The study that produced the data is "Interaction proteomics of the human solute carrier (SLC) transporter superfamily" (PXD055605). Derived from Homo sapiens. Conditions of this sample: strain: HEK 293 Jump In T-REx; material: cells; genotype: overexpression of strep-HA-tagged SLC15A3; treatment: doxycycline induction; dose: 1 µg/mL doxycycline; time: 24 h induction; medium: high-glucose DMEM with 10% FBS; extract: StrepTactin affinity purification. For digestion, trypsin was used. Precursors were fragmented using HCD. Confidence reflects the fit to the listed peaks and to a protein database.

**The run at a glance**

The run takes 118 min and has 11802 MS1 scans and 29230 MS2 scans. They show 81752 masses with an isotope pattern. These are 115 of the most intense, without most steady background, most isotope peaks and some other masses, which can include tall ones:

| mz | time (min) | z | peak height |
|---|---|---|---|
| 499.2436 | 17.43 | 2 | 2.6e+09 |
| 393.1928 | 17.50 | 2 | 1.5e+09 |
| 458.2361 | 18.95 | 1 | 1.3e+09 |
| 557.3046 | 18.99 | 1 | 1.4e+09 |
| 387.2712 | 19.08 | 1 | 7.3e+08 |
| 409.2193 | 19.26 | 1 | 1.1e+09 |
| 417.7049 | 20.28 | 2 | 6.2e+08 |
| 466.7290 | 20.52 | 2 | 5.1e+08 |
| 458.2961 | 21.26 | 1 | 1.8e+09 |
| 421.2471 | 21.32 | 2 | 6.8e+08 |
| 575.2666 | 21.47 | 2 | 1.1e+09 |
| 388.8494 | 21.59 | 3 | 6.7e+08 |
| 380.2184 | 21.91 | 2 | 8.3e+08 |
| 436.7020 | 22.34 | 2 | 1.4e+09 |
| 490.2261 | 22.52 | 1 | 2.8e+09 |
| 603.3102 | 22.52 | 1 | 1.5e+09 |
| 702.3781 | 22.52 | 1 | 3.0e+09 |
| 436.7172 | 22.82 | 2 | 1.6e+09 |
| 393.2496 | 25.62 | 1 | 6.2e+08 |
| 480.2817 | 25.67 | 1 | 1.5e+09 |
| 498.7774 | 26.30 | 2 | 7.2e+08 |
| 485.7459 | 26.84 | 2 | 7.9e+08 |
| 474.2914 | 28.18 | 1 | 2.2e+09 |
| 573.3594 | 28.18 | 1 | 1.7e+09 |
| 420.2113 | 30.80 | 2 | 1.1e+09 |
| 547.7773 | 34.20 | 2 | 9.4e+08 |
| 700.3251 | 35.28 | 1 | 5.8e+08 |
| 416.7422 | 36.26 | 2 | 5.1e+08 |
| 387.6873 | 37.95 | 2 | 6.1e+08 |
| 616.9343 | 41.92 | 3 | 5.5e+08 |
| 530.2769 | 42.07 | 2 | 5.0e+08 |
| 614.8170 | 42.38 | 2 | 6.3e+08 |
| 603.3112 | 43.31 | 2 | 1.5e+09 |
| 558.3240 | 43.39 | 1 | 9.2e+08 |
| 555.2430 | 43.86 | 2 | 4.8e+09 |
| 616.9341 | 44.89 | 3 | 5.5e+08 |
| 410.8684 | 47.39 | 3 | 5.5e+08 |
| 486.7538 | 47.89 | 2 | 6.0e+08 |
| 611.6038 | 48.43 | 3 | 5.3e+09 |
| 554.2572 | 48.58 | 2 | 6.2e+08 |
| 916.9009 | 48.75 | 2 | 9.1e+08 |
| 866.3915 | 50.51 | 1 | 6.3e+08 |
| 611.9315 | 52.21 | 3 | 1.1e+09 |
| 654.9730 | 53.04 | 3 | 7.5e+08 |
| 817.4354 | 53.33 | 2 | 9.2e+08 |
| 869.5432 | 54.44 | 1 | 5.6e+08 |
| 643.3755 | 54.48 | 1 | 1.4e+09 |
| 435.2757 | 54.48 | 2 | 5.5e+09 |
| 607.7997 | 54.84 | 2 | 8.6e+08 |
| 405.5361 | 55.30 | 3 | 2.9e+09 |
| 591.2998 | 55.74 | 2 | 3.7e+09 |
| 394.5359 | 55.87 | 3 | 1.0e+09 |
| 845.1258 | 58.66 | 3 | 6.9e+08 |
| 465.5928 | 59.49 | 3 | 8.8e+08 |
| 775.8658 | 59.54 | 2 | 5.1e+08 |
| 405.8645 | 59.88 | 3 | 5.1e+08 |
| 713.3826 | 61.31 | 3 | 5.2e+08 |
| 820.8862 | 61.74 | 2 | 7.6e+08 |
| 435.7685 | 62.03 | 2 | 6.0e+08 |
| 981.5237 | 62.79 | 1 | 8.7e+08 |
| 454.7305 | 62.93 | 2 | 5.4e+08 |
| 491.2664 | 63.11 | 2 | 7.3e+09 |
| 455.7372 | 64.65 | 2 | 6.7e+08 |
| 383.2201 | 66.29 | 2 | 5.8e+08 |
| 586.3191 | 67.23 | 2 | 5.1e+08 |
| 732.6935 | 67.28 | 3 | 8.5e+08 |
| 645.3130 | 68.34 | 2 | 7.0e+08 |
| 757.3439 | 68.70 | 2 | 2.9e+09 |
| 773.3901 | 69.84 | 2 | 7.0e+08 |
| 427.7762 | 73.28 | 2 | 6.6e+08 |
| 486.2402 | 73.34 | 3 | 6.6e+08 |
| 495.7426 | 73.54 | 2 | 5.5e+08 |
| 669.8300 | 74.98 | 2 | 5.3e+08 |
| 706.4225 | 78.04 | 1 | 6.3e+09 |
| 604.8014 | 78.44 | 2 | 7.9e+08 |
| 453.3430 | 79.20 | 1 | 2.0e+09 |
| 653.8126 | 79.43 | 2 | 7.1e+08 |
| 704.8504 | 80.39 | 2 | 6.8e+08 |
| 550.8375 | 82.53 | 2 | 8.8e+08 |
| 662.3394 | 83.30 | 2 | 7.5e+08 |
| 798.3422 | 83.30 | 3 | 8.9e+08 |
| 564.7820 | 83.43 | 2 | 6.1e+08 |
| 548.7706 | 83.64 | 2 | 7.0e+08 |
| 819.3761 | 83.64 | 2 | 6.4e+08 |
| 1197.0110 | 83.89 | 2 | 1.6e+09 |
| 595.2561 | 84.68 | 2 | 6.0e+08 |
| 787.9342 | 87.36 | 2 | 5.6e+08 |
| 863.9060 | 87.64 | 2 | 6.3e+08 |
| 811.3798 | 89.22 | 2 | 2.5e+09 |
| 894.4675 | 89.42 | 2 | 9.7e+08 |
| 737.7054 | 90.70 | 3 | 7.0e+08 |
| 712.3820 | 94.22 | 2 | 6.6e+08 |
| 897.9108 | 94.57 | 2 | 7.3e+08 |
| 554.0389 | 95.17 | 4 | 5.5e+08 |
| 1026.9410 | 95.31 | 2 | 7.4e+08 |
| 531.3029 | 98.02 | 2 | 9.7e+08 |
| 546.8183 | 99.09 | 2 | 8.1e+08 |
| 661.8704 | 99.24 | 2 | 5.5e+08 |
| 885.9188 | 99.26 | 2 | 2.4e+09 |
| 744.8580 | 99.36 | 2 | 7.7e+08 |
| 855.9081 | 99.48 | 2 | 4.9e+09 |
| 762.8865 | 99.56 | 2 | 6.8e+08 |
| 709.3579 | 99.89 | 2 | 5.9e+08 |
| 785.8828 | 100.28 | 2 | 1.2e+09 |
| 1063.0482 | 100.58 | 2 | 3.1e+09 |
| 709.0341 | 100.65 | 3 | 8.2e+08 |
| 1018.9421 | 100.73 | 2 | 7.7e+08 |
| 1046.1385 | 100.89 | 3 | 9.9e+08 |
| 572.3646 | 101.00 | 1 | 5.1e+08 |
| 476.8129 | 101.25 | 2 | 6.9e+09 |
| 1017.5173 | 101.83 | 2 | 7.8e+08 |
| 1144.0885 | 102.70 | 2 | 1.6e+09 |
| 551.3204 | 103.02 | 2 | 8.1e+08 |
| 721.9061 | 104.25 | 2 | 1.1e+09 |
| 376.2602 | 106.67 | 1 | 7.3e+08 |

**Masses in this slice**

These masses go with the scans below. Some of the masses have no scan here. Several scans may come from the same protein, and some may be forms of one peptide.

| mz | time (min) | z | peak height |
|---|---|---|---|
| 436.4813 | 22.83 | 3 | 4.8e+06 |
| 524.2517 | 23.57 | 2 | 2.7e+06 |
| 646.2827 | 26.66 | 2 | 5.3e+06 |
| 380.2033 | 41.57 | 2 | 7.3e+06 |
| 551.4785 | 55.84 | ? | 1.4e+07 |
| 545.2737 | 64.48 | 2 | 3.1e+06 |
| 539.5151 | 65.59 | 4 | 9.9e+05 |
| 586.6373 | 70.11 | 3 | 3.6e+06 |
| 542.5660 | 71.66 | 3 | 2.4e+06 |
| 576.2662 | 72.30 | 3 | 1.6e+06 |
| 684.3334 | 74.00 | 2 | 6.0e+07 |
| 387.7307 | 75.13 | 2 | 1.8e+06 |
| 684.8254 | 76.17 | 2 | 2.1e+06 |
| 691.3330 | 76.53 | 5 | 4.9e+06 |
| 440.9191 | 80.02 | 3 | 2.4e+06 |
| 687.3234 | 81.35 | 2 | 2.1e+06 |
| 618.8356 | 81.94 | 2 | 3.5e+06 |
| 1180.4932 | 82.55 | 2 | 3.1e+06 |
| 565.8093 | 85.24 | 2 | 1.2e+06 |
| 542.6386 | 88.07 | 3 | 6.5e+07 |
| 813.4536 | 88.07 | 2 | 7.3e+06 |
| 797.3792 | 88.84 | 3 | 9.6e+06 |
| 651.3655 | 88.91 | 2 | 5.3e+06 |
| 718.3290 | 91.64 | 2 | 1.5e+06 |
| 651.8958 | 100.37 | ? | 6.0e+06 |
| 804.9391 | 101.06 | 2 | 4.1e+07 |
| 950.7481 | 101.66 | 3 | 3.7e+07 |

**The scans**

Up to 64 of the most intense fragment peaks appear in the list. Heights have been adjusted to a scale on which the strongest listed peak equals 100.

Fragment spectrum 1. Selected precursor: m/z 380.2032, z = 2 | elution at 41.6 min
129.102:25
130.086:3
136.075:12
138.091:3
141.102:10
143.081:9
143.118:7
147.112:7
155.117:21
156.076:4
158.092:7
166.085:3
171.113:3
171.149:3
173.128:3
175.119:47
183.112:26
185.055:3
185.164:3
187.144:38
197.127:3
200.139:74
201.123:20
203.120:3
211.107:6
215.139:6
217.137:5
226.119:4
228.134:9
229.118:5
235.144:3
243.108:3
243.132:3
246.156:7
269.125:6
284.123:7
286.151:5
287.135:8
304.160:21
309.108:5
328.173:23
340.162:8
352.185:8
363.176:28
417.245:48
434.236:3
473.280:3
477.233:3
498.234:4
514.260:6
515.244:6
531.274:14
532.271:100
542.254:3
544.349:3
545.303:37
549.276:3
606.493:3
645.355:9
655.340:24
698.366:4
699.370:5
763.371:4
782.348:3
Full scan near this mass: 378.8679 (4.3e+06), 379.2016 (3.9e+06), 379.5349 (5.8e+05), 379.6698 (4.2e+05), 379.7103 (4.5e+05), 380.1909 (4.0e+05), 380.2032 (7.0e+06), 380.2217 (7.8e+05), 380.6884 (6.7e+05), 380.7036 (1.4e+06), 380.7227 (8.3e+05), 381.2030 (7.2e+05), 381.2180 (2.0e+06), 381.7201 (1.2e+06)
Call: NLDVGNK (prob. 99%)
Labelled peaks: 147.11 y_1, 417.25 y_4, 532.27 y_5, 645.36 y_6, 228.13 b_2, 129.10 y_1-H2O, 130.09 y_1-NH3, 514.26 y_5-H2O, 515.24 y_5-NH3, 211.11 b_2-NH3, 200.14 a_2

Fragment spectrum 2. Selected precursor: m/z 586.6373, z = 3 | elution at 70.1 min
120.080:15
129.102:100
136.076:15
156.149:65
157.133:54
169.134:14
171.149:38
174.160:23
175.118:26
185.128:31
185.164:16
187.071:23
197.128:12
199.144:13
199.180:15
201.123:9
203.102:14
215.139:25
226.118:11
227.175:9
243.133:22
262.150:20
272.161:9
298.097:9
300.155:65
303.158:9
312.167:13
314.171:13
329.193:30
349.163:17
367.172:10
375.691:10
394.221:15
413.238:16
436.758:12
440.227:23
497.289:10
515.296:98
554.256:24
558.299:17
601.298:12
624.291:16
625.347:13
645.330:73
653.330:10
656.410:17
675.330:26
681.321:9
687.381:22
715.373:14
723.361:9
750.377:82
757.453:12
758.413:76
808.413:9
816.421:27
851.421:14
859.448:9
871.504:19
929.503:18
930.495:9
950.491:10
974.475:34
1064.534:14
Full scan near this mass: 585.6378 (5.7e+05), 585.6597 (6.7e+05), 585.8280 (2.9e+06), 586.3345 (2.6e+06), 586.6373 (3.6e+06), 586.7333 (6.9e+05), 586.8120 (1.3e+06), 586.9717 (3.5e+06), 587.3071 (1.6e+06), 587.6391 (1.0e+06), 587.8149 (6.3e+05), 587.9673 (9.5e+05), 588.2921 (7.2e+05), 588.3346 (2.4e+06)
Call: AIVLC(cam)HNVTPVYESR (prob. 99%)
Labelled peaks: 175.12 y_1, 262.15 y_2, 554.26 y_4, 653.33 y_5, 750.38 y_6, 375.69 y_6++, 851.42 y_7, 950.49 y_8, 1064.53 y_9, 601.30 y_10++, 681.32 y_11++, 185.13 b_2, 808.41 b_7, 157.13 a_2, 136.08 imm(Y)

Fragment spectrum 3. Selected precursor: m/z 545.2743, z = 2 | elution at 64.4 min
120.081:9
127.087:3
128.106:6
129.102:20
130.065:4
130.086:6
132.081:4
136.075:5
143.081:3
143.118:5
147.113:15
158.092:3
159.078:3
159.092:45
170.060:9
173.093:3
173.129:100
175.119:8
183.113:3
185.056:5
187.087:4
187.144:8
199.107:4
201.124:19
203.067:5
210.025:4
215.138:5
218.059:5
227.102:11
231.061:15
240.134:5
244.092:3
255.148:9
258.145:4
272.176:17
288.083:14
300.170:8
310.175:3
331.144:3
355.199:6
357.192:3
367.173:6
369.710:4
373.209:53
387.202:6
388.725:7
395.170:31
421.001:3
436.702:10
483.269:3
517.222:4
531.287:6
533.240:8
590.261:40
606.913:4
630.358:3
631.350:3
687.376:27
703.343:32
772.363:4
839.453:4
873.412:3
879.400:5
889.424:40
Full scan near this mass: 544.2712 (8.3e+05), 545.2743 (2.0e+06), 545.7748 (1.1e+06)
Call: TVWLGC(cam)PEK (prob. 99%)
Labelled peaks: 147.11 y_1, 373.21 y_3, 533.24 y_4, 590.26 y_5, 703.34 y_6, 889.42 y_7, 201.12 b_2, 387.20 b_3, 129.10 y_1-H2O, 130.09 y_1-NH3, 258.15 y_2-H2O, 355.20 y_3-H2O, 436.70 y_7-NH3++, 183.11 b_2-H2O, 173.13 a_2, 199.11 PE-CO internal, 218.06 GC(cam) internal, 227.10 PE internal, 272.18 WL-CO internal, 300.17 WL internal, 331.14 LGC(cam) internal, 357.19 WLG internal, 517.22 WLGC(cam) internal, 159.09 imm(W)

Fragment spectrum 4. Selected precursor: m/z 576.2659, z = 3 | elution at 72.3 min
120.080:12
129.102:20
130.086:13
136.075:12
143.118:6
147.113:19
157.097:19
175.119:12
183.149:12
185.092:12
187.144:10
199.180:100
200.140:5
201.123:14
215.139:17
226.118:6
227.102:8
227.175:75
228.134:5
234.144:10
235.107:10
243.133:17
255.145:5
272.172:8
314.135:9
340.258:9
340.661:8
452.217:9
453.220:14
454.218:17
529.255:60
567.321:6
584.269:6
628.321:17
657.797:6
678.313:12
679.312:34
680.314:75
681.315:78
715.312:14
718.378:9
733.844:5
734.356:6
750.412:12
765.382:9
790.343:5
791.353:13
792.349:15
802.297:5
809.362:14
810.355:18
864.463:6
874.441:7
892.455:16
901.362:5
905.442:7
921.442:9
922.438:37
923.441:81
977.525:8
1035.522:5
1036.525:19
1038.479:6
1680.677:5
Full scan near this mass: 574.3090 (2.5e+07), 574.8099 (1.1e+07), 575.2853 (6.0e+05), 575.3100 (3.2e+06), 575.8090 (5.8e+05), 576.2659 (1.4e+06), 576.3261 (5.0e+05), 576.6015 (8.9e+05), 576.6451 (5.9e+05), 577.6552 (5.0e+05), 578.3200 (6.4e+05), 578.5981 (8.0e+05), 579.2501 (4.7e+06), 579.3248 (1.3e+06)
Call: SPIDFEDSAHVPC(cam)PR (prob. 99%)
Labelled peaks: 175.12 y_1, 272.17 y_2, 529.26 y_4, 628.32 y_5, 765.38 y_6, 1038.48 y_9, 584.27 y_10++, 657.80 y_11++, 715.31 y_12++, 185.09 b_2, 255.15 y_2-NH3, 905.44 y_8-H2O, 453.22 y_8-H2O++, 157.10 a_2, 120.08 imm(F)

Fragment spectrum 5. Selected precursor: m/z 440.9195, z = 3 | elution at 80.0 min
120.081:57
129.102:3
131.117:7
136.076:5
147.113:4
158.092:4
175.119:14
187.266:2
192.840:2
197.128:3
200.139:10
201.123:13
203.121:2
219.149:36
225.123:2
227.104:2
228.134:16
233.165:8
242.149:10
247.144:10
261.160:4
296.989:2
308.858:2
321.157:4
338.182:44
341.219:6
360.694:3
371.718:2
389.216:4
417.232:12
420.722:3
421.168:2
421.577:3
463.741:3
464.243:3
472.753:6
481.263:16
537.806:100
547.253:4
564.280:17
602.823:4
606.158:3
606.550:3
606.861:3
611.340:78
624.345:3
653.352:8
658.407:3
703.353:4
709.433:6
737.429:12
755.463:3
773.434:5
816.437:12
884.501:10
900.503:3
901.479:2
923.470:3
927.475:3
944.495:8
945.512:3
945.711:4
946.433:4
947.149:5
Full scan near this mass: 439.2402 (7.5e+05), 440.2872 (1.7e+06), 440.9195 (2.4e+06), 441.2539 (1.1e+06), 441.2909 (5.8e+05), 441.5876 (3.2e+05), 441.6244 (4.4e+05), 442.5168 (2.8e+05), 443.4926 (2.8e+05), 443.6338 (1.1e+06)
Call: VFLQLRPEYR (prob. 99%)
Labelled peaks: 175.12 y_1, 338.18 y_2, 564.28 y_4, 360.69 y_5++, 417.23 y_6++, 481.26 y_7++, 537.81 y_8++, 611.34 y_9++, 247.14 b_2, 158.09 y_1-NH3, 321.16 y_2-NH3, 547.25 y_4-NH3, 703.35 y_5-NH3, 816.44 y_6-NH3, 944.50 y_7-NH3, 472.75 y_7-NH3++, 602.82 y_9-NH3++, 219.15 a_2, 227.10 PE internal, 233.17 FL-CO internal, 242.15 LQ internal, 261.16 FL internal, 389.22 FLQ internal, 120.08 imm(F), 136.08 imm(Y)

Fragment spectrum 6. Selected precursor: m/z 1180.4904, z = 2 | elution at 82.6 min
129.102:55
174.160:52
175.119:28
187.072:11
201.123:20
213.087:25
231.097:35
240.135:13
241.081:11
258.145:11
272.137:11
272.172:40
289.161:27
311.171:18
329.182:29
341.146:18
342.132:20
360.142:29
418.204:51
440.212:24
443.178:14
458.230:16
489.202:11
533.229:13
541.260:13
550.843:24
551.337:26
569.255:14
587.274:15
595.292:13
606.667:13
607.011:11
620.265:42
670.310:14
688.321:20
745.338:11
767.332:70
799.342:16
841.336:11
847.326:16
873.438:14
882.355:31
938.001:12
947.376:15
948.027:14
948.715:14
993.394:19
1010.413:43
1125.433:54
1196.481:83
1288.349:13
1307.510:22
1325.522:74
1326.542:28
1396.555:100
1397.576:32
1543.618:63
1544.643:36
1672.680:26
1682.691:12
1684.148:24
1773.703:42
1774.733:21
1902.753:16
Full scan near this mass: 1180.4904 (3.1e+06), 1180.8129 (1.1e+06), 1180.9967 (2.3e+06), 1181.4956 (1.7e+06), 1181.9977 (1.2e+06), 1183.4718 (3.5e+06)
Call: AGVTEETEFAEADQDFSDENR (prob. 99%)
Labelled peaks: 175.12 y_1, 289.16 y_2, 418.20 y_3, 533.23 y_4, 620.27 y_5, 767.33 y_6, 882.36 y_7, 1010.41 y_8, 1125.43 y_9, 1196.48 y_10, 1325.52 y_11, 1396.56 y_12, 1543.62 y_13, 1672.68 y_14, 1773.70 y_15, 1902.75 y_16, 329.18 b_4, 458.23 b_5, 587.27 b_6, 688.32 b_7, 272.14 y_2-NH3, 993.39 y_8-NH3, 1307.51 y_11-H2O, 311.17 b_4-H2O, 440.21 b_5-H2O, 569.26 b_6-H2O, 670.31 b_7-H2O, 799.34 b_8-H2O, 187.07 AD internal, 201.12 VT internal, 213.09 TE-H2O internal, 231.10 TE internal, 240.14 GVT-H2O internal, 258.15 GVT internal, 342.13 TEE-H2O internal, 360.14 TEE internal

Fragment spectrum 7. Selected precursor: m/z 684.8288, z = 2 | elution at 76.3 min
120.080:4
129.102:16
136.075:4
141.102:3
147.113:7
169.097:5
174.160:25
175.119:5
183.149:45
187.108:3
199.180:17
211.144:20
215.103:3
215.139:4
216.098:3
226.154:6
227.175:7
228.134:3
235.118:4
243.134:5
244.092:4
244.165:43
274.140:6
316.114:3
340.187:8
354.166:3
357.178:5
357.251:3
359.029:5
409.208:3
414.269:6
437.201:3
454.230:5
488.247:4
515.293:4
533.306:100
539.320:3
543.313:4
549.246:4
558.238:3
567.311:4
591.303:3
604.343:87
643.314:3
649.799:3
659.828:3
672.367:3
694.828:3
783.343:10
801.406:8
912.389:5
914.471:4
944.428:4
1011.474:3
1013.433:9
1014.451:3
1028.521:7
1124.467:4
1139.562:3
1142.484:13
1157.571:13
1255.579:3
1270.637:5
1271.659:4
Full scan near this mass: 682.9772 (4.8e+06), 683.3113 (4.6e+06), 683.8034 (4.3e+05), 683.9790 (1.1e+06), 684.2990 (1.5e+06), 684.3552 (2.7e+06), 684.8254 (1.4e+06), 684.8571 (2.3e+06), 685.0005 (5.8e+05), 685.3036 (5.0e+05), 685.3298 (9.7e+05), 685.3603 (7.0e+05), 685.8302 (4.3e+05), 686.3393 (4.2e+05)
Call: LLETESFQ(deam)MNR (prob. 45%); or LLETESFQMN(deam)R (prob. 40%)
Localization is not certain.
Labelled peaks for the first candidate: 175.12 y_1, 549.25 y_4, 783.34 y_6, 912.39 y_7, 1013.43 y_8, 1142.48 y_9, 1255.58 y_10, 227.18 b_2, 1124.47 y_9-H2O, 199.18 a_2, 120.08 imm(F)

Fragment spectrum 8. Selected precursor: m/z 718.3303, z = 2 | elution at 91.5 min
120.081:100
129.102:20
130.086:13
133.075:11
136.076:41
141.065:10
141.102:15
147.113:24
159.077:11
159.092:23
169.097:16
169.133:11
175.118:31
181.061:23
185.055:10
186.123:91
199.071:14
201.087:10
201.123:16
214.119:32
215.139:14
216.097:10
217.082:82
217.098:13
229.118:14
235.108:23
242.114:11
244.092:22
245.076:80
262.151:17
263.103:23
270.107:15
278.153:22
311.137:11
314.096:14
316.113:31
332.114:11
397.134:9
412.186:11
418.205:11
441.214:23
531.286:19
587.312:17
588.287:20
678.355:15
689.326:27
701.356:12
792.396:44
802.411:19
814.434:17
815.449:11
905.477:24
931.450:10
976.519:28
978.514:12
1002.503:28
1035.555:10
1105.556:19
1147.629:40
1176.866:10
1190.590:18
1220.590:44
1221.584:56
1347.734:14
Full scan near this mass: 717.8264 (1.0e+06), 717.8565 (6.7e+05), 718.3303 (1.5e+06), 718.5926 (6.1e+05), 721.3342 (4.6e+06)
Call: DESTAEITFYMK with an M+1 precursor (prob. 99%)
Labelled peaks: 147.11 y_1, 278.15 y_2, 441.21 y_3, 588.29 y_4, 689.33 y_5, 802.41 y_6, 931.45 y_7, 1002.50 y_8, 1190.59 y_10, 245.08 b_2, 332.11 b_3, 129.10 y_1-H2O, 130.09 y_1-NH3, 314.10 b_3-H2O, 217.08 a_2, 412.19 TFY internal, 120.08 imm(F), 136.08 imm(Y)

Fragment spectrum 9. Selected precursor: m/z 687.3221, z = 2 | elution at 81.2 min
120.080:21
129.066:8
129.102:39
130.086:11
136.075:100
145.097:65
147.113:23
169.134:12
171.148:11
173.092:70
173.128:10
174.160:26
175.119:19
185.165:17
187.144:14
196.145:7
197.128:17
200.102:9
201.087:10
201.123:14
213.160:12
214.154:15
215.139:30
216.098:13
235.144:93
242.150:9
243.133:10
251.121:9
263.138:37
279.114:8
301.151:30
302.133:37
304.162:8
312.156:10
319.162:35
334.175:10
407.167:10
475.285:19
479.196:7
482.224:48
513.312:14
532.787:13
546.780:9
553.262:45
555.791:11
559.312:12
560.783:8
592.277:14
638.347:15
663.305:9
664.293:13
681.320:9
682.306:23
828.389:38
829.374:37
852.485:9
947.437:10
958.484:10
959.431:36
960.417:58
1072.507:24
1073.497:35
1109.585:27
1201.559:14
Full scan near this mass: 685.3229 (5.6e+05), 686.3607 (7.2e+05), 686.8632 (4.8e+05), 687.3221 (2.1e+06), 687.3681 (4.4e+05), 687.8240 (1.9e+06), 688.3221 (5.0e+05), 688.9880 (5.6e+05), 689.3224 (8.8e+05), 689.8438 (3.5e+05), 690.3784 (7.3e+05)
Call: TAQ(deam)IMFQAYGDK (prob. 75%); or TAQIMFQ(deam)AYGDK (prob. 20%)
Localization is not certain.
Labelled peaks for the first candidate: 147.11 y_1, 319.16 y_3, 482.22 y_4, 553.26 y_5, 681.32 y_6, 828.39 y_7, 959.43 y_8, 1072.51 y_9, 1201.56 y_10, 173.09 b_2, 302.13 b_3, 129.10 y_1-H2O, 130.09 y_1-NH3, 301.15 y_3-H2O, 663.31 y_6-H2O, 664.29 y_6-NH3, 592.28 y_10-H2O++, 145.10 a_2, 200.10 QA internal, 201.09 AQ(deam) internal, 215.14 Q(deam)I-CO internal, 243.13 Q(deam)I internal, 120.08 imm(F), 136.08 imm(Y)

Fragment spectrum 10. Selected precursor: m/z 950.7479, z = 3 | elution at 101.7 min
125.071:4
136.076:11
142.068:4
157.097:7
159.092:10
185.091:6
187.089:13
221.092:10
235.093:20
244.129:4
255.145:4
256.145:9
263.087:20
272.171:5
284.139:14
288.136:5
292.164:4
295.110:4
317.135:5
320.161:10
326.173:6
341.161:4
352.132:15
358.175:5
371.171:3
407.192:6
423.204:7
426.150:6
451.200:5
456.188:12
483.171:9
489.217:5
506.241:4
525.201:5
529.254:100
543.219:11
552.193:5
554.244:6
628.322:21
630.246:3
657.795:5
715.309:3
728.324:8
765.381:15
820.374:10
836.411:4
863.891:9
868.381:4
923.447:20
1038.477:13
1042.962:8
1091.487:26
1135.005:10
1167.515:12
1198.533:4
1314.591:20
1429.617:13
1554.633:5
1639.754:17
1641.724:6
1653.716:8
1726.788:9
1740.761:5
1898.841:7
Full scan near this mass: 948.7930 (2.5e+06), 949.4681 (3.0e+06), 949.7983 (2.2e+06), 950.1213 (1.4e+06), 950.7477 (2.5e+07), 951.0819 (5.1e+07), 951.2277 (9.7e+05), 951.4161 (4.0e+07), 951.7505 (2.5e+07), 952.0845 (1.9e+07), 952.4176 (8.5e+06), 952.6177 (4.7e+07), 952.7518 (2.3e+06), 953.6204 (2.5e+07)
Compared with scan 4, the neutral mass is about 1123.45 Da heavier. The peaks in common include scan 4's y_2, y_4, y_5, y_6, y_9, y_11++ and y_12++.
Call: MMYGVSPWGDSPIDFEDSAHVPC(cam)PR (prob. 99%)
Labelled peaks: 272.17 y_2, 529.25 y_4, 628.32 y_5, 765.38 y_6, 836.41 y_7, 923.45 y_8, 1038.48 y_9, 1167.52 y_10, 1314.59 y_11, 657.80 y_11++, 1429.62 y_12, 715.31 y_12++, 1639.75 y_14, 820.37 y_14++, 1726.79 y_15, 863.89 y_15++, 1898.84 y_17, 1042.96 y_18++, 1091.49 y_19++, 1135.01 y_20++, 263.09 b_2, 426.15 b_3, 483.17 b_4, 255.15 y_2-NH3, 235.09 a_2, 157.10 GV internal, 185.09 SP internal, 221.09 YG internal, 244.13 GVS internal, 256.15 PW-CO internal, 284.14 PW internal, 295.11 MY internal, 320.16 YGV internal, 326.17 PID internal, 341.16 PWG internal, 352.13 MYG internal, 371.17 SPW internal, 407.19 YGVS internal, 451.20 MYGV internal, 456.19 PWGD internal, 543.22 PWGDS internal, 136.08 imm(Y), 159.09 imm(W)

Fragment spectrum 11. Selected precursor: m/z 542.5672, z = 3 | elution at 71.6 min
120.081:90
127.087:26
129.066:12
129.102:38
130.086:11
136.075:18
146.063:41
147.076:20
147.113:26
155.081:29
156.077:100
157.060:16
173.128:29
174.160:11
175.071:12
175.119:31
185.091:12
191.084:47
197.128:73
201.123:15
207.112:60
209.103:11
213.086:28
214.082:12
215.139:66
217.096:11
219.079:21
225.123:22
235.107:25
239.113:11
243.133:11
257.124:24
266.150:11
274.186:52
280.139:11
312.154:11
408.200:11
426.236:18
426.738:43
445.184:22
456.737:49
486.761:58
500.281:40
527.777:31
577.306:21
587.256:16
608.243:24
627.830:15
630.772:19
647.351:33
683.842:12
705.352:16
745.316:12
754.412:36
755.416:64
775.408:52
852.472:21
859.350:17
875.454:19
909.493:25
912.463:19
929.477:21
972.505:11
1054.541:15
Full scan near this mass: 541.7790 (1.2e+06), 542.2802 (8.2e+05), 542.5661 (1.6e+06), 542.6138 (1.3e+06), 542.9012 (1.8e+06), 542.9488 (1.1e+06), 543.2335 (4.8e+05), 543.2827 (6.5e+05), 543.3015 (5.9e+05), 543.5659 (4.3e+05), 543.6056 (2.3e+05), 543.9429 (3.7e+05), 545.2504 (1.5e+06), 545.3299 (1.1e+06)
Call: MSFSSNLNHYGMTH (prob. 99%)
Labelled peaks: 156.08 y_1, 257.12 y_2, 129.07 y_2++, 445.18 y_4, 608.24 y_5, 859.35 y_7, 587.26 y_10++, 630.77 y_11++, 219.08 b_2, 239.11 y_2-H2O, 191.08 a_2, 120.08 imm(F), 136.08 imm(Y)

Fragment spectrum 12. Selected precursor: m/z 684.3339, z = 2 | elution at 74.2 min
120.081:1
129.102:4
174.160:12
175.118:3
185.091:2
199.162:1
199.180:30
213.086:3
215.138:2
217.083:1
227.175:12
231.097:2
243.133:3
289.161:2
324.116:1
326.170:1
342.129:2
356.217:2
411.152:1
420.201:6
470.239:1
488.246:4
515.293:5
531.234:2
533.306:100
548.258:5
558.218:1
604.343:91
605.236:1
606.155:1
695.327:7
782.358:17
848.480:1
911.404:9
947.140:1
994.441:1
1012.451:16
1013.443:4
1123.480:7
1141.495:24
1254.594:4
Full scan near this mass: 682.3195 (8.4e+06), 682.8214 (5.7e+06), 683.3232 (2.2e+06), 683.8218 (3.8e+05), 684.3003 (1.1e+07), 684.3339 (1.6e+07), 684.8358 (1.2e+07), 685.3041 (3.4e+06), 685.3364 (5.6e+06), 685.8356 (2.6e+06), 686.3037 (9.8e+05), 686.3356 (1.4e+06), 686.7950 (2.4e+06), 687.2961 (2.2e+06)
Call: LLETESFQMNR (prob. 99%)
Labelled peaks: 175.12 y_1, 289.16 y_2, 420.20 y_3, 548.26 y_4, 695.33 y_5, 782.36 y_6, 911.40 y_7, 1012.45 y_8, 1141.50 y_9, 227.18 b_2, 356.22 b_3, 531.23 y_4-NH3, 994.44 y_8-H2O, 1123.48 y_9-H2O, 199.18 a_2, 120.08 imm(F)

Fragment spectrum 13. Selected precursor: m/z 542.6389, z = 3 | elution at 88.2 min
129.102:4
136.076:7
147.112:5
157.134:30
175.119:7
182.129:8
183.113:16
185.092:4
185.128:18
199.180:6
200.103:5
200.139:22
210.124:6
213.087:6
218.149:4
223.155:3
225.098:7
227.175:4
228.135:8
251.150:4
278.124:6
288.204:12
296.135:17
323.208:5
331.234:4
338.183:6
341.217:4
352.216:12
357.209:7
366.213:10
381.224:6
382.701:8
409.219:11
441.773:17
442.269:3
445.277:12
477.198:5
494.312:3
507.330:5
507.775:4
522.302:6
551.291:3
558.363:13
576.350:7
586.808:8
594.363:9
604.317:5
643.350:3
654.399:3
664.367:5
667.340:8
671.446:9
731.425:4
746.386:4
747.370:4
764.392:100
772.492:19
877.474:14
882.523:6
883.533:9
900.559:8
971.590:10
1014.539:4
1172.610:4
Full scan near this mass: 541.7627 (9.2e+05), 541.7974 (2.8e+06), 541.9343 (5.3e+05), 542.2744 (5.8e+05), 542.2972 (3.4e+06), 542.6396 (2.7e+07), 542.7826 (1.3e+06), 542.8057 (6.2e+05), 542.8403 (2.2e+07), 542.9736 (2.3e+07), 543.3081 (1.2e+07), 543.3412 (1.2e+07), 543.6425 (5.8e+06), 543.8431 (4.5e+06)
Call: QVLIASHLPSYELR (prob. 99%)
Labelled peaks: 175.12 y_1, 288.20 y_2, 667.34 y_5, 764.39 y_6, 382.70 y_6++, 877.47 y_7, 1014.54 y_8, 507.78 y_8++, 551.29 y_9++, 1172.61 y_10, 586.81 y_10++, 643.35 y_11++, 228.14 b_2, 341.22 b_3, 746.39 y_6-H2O, 747.37 y_6-NH3, 210.12 b_2-H2O, 323.21 b_3-H2O, 507.33 b_5-H2O, 594.36 b_6-H2O, 731.43 b_7-H2O, 366.21 b_7-H2O++, 200.14 a_2, 157.13 IA-CO internal, 185.09 PS internal, 185.13 IA internal, 199.18 LI-CO internal, 223.16 HL-CO internal, 225.10 SH internal, 227.18 LI internal, 251.15 HL internal, 278.12 ASH-H2O internal, 296.14 ASH internal, 338.18 SHL internal, 409.22 IASH internal, 477.20 PSYE internal, 136.08 imm(Y)

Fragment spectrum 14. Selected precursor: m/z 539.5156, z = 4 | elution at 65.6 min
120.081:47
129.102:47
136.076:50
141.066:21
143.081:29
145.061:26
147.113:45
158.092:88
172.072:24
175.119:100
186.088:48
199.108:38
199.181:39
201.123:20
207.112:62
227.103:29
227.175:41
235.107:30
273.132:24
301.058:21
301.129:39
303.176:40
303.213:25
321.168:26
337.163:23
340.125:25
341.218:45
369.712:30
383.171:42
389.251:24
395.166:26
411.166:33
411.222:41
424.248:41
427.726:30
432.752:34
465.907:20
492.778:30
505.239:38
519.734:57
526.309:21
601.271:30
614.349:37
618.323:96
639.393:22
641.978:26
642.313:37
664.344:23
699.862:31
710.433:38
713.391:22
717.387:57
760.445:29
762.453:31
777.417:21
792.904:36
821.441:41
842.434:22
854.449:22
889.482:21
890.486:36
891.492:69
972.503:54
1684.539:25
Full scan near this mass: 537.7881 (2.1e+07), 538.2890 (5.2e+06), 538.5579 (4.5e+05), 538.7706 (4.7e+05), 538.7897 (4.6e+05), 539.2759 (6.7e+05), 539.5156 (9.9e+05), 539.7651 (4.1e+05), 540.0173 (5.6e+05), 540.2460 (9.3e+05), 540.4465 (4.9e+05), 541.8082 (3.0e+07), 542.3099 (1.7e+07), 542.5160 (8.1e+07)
Call: YHEESIHAAYVHVIENSR with an M+1 precursor (prob. 99%)
Labelled peaks: 175.12 y_1, 505.24 y_4, 618.32 y_5, 717.39 y_6, 854.45 y_7, 427.73 y_7++, 465.91 y_12+++, 301.13 b_2, 519.73 b_9++, 601.27 b_10++, 158.09 y_1-NH3, 273.13 a_2, 136.08 imm(Y)

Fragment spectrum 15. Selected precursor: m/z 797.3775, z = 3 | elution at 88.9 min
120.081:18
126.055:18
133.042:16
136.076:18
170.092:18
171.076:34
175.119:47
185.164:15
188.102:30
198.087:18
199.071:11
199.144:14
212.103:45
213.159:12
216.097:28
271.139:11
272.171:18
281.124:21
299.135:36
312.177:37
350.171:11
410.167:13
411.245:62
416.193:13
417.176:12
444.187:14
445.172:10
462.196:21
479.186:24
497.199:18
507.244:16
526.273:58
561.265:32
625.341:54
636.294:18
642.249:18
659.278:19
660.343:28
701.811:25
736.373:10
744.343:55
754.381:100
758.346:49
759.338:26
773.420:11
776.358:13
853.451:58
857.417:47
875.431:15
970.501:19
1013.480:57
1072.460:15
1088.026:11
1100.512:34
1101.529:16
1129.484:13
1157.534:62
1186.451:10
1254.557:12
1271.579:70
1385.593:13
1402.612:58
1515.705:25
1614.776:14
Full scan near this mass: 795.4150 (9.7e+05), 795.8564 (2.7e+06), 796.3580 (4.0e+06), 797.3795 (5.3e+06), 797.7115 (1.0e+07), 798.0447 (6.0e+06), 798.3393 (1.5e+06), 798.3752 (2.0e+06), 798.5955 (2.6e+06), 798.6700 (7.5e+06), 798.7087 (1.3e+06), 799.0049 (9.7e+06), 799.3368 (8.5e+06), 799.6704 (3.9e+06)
Call: QSPNSYVVIMNGSC(cam)VEVDVHR (prob. 99%)
Labelled peaks: 175.12 y_1, 312.18 y_2, 411.25 y_3, 526.27 y_4, 625.34 y_5, 754.38 y_6, 853.45 y_7, 1013.48 y_8, 507.24 y_8++, 1100.51 y_9, 1157.53 y_10, 1271.58 y_11, 636.29 y_11++, 1402.61 y_12, 701.81 y_12++, 1515.71 y_13, 758.35 y_13++, 1614.78 y_14, 857.42 y_15++, 1088.03 y_19++, 216.10 b_2, 776.36 b_7, 875.43 b_8, 736.37 y_6-H2O, 1254.56 y_11-NH3, 1385.59 y_12-NH3, 198.09 b_2-H2O, 199.07 b_2-NH3, 410.17 b_4-NH3, 497.20 b_5-NH3, 659.28 b_6-H2O, 759.34 b_7-NH3, 970.50 b_9-H2O, 1101.53 b_10-H2O, 188.10 a_2, 185.16 VI-CO internal, 199.14 VV internal, 212.10 PN internal, 213.16 VI internal, 281.12 SPN-H2O internal, 299.14 SPN internal, 350.17 SYV internal, 416.19 IMNG internal, 462.20 PNSY internal, 561.27 PNSYV internal, 133.04 imm(C(cam)), 136.08 imm(Y)

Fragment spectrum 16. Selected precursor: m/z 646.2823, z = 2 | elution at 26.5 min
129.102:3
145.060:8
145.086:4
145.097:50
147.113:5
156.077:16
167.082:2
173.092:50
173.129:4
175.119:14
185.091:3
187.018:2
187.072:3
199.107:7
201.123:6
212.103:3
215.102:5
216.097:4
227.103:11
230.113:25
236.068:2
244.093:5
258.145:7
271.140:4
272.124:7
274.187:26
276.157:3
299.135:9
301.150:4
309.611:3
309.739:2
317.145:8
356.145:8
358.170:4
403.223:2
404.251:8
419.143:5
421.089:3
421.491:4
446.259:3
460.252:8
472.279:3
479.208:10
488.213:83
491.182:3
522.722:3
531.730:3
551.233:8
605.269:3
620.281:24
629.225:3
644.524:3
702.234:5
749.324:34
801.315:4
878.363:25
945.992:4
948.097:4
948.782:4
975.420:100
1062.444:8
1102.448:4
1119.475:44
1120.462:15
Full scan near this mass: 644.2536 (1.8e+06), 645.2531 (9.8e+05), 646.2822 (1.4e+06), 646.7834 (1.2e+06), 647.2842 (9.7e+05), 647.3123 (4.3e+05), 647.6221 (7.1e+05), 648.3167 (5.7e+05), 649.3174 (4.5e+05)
Call: TAGSPEEC(cam)GEVR (prob. 99%)
Labelled peaks: 175.12 y_1, 274.19 y_2, 460.25 y_4, 620.28 y_5, 749.32 y_6, 878.36 y_7, 975.42 y_8, 488.21 y_8++, 1062.44 y_9, 531.73 y_9++, 1119.48 y_10, 173.09 b_2, 230.11 b_3, 317.15 b_4, 479.21 y_8-H2O++, 522.72 y_9-H2O++, 1102.45 y_10-NH3, 551.23 y_10-H2O++, 212.10 b_3-H2O, 299.14 b_4-H2O, 145.10 a_2, 145.06 GS internal, 167.08 SP-H2O internal, 185.09 SP internal, 187.07 GE internal, 199.11 PE-CO internal, 216.10 AGS internal, 227.10 PE internal, 356.15 PEE internal

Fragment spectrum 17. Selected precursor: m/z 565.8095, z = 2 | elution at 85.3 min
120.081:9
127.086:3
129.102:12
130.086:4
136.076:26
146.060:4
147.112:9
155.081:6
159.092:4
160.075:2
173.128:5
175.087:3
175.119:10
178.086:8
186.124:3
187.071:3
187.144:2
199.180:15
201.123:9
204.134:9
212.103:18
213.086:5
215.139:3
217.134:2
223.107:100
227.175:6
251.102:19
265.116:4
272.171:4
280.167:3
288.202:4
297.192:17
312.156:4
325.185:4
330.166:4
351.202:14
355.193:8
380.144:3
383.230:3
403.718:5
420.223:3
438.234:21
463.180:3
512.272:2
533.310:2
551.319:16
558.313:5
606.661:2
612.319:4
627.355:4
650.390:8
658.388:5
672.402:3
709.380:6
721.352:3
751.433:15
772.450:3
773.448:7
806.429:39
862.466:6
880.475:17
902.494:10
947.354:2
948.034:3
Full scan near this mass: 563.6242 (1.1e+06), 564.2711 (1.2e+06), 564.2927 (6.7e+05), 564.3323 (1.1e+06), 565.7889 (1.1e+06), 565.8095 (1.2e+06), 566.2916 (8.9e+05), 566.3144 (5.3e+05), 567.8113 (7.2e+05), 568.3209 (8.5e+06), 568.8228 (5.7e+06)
Call: GPGLPPPWGPR (prob. 99%)
Labelled peaks: 175.12 y_1, 272.17 y_2, 612.32 y_5, 709.38 y_6, 355.19 y_6++, 806.43 y_7, 403.72 y_7++, 155.08 b_2, 212.10 b_3, 325.19 b_4, 902.49 y_8-NH3, 127.09 a_2, 297.19 a_4, 159.09 imm(W)
Probably co-isolated: SYETVLSFGK, 2+, precursor 565.79. Ions: 147.11 y_1, 204.13 y_2, 251.10 b_2, 351.20 y_3, 380.14 b_3, 438.23 y_4, 551.32 y_5, 650.39 y_6, 751.43 y_7, 880.48 y_8

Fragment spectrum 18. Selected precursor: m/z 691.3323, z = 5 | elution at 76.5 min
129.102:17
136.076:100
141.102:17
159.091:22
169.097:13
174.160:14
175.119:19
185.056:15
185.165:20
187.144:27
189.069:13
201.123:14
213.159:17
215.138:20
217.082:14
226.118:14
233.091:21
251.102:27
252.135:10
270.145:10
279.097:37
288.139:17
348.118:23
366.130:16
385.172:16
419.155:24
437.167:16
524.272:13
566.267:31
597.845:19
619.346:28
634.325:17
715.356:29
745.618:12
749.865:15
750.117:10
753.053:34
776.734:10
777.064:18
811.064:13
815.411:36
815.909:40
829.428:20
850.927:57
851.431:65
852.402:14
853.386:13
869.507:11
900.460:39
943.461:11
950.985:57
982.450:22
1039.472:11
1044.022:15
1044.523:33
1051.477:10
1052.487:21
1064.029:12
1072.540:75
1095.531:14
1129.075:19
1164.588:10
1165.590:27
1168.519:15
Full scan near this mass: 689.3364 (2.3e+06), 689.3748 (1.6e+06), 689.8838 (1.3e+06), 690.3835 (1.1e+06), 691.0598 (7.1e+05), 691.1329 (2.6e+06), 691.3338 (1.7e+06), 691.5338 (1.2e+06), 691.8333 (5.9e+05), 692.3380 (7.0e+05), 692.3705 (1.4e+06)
Call: unassigned

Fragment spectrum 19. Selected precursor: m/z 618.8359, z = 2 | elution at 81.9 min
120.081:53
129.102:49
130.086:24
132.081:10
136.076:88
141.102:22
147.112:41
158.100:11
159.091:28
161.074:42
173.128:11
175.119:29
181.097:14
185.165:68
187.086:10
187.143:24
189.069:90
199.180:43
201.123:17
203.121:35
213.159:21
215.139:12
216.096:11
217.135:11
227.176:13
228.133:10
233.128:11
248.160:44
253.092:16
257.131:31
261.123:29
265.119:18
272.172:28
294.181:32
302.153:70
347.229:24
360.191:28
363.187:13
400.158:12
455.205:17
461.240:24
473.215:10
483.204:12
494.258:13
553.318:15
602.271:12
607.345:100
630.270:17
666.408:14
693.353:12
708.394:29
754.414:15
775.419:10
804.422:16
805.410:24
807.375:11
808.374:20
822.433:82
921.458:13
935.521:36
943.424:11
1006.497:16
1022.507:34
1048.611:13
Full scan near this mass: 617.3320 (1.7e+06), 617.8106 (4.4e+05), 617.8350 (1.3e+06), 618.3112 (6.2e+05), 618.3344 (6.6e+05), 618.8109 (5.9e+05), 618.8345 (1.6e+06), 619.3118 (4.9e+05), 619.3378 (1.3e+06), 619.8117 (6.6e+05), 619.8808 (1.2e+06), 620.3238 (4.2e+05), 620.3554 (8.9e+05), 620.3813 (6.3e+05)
Call: GMLINTPYVTK (prob. 99%)
Labelled peaks: 147.11 y_1, 248.16 y_2, 347.23 y_3, 607.35 y_5, 708.39 y_6, 822.43 y_7, 935.52 y_8, 1048.61 y_9, 189.07 b_2, 302.15 b_3, 129.10 y_1-H2O, 130.09 y_1-NH3, 804.42 y_7-H2O, 805.41 y_7-NH3, 161.07 a_2, 173.13 VT-CO internal, 199.18 LI-CO internal, 201.12 VT internal, 216.10 NT internal, 227.18 LI internal, 228.13 IN internal, 233.13 PY-CO internal, 261.12 PY internal, 360.19 PYV internal, 461.24 TPYV internal, 136.08 imm(Y)

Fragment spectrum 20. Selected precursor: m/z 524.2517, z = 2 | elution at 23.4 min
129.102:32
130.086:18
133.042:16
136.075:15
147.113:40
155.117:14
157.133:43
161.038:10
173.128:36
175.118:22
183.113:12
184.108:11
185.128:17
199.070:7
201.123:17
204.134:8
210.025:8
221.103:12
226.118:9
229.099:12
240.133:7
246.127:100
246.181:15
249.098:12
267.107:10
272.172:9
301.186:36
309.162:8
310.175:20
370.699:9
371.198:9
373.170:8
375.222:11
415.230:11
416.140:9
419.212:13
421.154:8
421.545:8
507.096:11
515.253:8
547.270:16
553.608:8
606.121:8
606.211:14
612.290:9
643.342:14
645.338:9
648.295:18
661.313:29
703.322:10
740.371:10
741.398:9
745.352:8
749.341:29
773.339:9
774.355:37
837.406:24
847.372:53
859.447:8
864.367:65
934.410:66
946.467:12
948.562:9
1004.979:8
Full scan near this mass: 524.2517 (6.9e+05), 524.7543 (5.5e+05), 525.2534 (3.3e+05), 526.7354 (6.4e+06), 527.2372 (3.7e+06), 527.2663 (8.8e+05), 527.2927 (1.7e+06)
Call: LSGENGDEVK (prob. 99%)
Labelled peaks: 147.11 y_1, 246.18 y_2, 375.22 y_3, 547.27 y_5, 661.31 y_6, 847.37 y_8, 934.41 y_9, 201.12 b_2, 129.10 y_1-H2O, 130.09 y_1-NH3, 183.11 b_2-H2O, 240.13 b_3-H2O, 173.13 a_2, 416.14 ENGD internal
Probably co-isolated: C(cam)IAC(cam)QNPGK, 2+, precursor 524.24. Ions: 204.13 y_2, 301.19 y_3, 415.23 y_4, 703.32 y_6, 774.36 y_7

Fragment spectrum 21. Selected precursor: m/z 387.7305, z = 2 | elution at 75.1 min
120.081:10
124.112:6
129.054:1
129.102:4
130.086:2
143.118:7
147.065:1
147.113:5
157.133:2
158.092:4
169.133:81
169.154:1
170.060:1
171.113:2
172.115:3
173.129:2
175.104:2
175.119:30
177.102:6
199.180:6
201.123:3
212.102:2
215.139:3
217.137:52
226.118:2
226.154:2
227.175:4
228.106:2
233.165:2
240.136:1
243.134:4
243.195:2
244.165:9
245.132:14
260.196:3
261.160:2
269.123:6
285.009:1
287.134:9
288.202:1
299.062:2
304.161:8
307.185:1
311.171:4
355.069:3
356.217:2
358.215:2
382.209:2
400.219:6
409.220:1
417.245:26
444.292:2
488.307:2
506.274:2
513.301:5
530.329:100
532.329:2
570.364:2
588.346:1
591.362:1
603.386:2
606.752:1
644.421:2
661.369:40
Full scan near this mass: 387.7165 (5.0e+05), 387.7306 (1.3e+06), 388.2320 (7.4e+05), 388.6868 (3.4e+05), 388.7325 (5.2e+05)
Call: IMLVGNK (prob. 98%)
Labelled peaks: 147.11 y_1, 417.25 y_4, 530.33 y_5, 661.37 y_6, 245.13 b_2, 358.22 b_3, 129.10 y_1-H2O, 130.09 y_1-NH3, 400.22 y_4-NH3, 513.30 y_5-NH3, 217.14 a_2

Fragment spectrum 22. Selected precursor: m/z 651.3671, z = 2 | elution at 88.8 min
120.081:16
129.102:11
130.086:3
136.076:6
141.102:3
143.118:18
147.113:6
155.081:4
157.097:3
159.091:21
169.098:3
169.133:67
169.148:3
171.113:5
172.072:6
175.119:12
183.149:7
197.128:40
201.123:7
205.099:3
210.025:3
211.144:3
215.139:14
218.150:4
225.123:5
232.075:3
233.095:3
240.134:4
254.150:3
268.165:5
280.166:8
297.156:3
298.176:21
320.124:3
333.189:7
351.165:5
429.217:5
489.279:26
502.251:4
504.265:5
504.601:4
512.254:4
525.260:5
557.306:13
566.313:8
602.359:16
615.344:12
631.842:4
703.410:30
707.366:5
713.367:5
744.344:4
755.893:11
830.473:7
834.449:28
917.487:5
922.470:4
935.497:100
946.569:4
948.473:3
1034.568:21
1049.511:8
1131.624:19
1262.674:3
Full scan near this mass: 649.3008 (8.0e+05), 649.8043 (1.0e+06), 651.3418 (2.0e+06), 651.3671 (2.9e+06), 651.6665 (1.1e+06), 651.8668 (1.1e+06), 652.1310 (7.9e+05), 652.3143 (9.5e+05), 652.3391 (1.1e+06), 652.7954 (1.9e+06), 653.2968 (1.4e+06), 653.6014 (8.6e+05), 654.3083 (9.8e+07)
Call: GIPVTMTIGVGTR (prob. 99%)
Labelled peaks: 175.12 y_1, 333.19 y_3, 489.28 y_5, 602.36 y_6, 703.41 y_7, 834.45 y_8, 935.50 y_9, 1034.57 y_10, 1131.62 y_11, 566.31 y_11++, 171.11 b_2, 268.17 b_3, 917.49 y_9-H2O, 557.31 y_11-H2O++, 143.12 a_2, 129.10 GV-CO internal, 157.10 GV internal, 169.13 PV-CO internal, 183.15 IP-CO internal, 197.13 PV internal, 201.12 VT internal, 205.10 TM-CO internal, 211.14 IP internal, 215.14 TI internal, 233.10 TM internal, 280.17 PVT-H2O internal, 298.18 PVT internal, 429.22 PVTM internal

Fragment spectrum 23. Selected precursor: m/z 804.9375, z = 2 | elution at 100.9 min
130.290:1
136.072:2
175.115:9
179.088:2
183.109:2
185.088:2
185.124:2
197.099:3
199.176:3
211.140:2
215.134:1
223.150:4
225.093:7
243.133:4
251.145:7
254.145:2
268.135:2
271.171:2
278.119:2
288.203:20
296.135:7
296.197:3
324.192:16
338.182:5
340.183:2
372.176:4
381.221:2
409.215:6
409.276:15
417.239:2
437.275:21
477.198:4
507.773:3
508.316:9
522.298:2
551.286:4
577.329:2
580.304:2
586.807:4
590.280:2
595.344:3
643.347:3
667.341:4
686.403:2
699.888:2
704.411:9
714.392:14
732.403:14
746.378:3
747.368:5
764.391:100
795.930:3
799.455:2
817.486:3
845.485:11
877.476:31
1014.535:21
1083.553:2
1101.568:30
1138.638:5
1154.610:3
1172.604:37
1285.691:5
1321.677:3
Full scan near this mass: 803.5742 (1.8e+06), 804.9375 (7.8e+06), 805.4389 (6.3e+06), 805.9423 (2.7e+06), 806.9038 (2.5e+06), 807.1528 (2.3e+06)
Compared with scan 13, this peptide measures about 17.03 Da lighter. Recurring here: scan 13's y_6, y_7, y_8, y_8++, y_9++, y_10, y_10++ and y_11++. Moved by the same mass: that scan's b_3 to 324.19.
Call: (pyro)-QVLIASHLPSYELR (prob. 99%)
Labelled peaks: 288.20 y_2, 580.30 y_4, 667.34 y_5, 764.39 y_6, 877.48 y_7, 1014.54 y_8, 507.77 y_8++, 1101.57 y_9, 551.29 y_9++, 1172.60 y_10, 586.81 y_10++, 1285.69 y_11, 643.35 y_11++, 699.89 y_12++, 324.19 b_3, 437.28 b_4, 508.32 b_5, 595.34 b_6, 732.40 b_7, 845.49 b_8, 1321.68 b_12, 746.38 y_6-H2O, 747.37 y_6-NH3, 1083.55 y_9-H2O, 577.33 b_6-H2O, 714.39 b_7-H2O, 296.20 a_3, 704.41 a_7, 817.49 a_8, 795.93 parent-H2O++, 243.13 EL internal, 296.14 ASH internal, 338.18 SHL internal, 477.20 PSYE internal, 590.28 PSYEL internal

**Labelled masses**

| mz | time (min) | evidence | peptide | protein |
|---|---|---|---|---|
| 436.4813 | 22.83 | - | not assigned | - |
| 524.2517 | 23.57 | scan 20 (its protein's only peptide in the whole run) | LSGENGDEVK | COA1 (rests on one peptide) |
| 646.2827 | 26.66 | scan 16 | TAGSPEEC(cam)GEVR | TMEM200B |
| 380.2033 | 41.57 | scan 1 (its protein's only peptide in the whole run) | NLDVGNK | SULF1 (rests on one peptide) |
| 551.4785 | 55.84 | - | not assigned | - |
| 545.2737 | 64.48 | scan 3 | TVWLGC(cam)PEK | ATP9B |
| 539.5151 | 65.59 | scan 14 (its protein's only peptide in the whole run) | YHEESIHAAYVHVIENSR with an M+1 precursor | PLD1 (rests on one peptide) |
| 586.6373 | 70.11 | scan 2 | AIVLC(cam)HNVTPVYESR | ATP9B |
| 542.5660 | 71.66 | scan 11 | MSFSSNLNHYGMTH | ACACA |
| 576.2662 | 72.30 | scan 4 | SPIDFEDSAHVPC(cam)PR | ACACA |
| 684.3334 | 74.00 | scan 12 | LLETESFQMNR | ACACA |
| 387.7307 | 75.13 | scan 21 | IMLVGNK | RAB11B (or a close relative) |
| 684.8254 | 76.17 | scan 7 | LLETESFQ(deam)MNR (site uncertain) | ACACA |
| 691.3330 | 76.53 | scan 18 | not assigned | - |
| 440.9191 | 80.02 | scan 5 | VFLQLRPEYR | FASTKD5 |
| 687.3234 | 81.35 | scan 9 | TAQ(deam)IMFQAYGDK (site uncertain) | ACACA |
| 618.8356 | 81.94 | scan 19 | GMLINTPYVTK | ACACA (or a close relative) |
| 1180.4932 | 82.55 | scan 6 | AGVTEETEFAEADQDFSDENR | ATP9B |
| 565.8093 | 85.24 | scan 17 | GPGLPPPWGPR | TMEM200B |
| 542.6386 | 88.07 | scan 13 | QVLIASHLPSYELR | ACACA |
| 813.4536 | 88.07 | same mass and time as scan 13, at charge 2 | QVLIASHLPSYELR | ACACA |
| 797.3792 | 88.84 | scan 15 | QSPNSYVVIMNGSC(cam)VEVDVHR | ACACA |
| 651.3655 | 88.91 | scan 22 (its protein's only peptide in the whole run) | GIPVTMTIGVGTR | RNF149 (rests on one peptide) |
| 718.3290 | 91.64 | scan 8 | DESTAEITFYMK with an M+1 precursor | ATP9B |
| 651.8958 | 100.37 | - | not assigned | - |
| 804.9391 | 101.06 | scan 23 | (pyro)-QVLIASHLPSYELR | ACACA |
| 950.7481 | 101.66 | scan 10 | MMYGVSPWGDSPIDFEDSAHVPC(cam)PR | ACACA |

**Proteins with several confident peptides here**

- Scans 2, 3, 6 and 8: 4 peptides of Probable phospholipid-transporting ATPase IIB (ATP9B, O43861). These scans cover residues 117-125, 547-582 and 646-657 of its 1147 residues.
- Scans 4, 7, 9, 10, 11, 12, 13, 15, 19 and 23: 8 peptides of Acetyl-CoA carboxylase 1 (ACACA, Q13085). These scans cover residues 478-502, 597-607, 688-708, 1083-1096, 1200-1213, 1553-1564 and 1570-1580 of its 2346 residues. 1 of the peptides could also come from a close relative.
- Scans 16 and 17: 2 peptides of Transmembrane protein 200B (TMEM200B, Q69YZ2). These scans cover residues 2-13 and 228-238 of its 307 residues.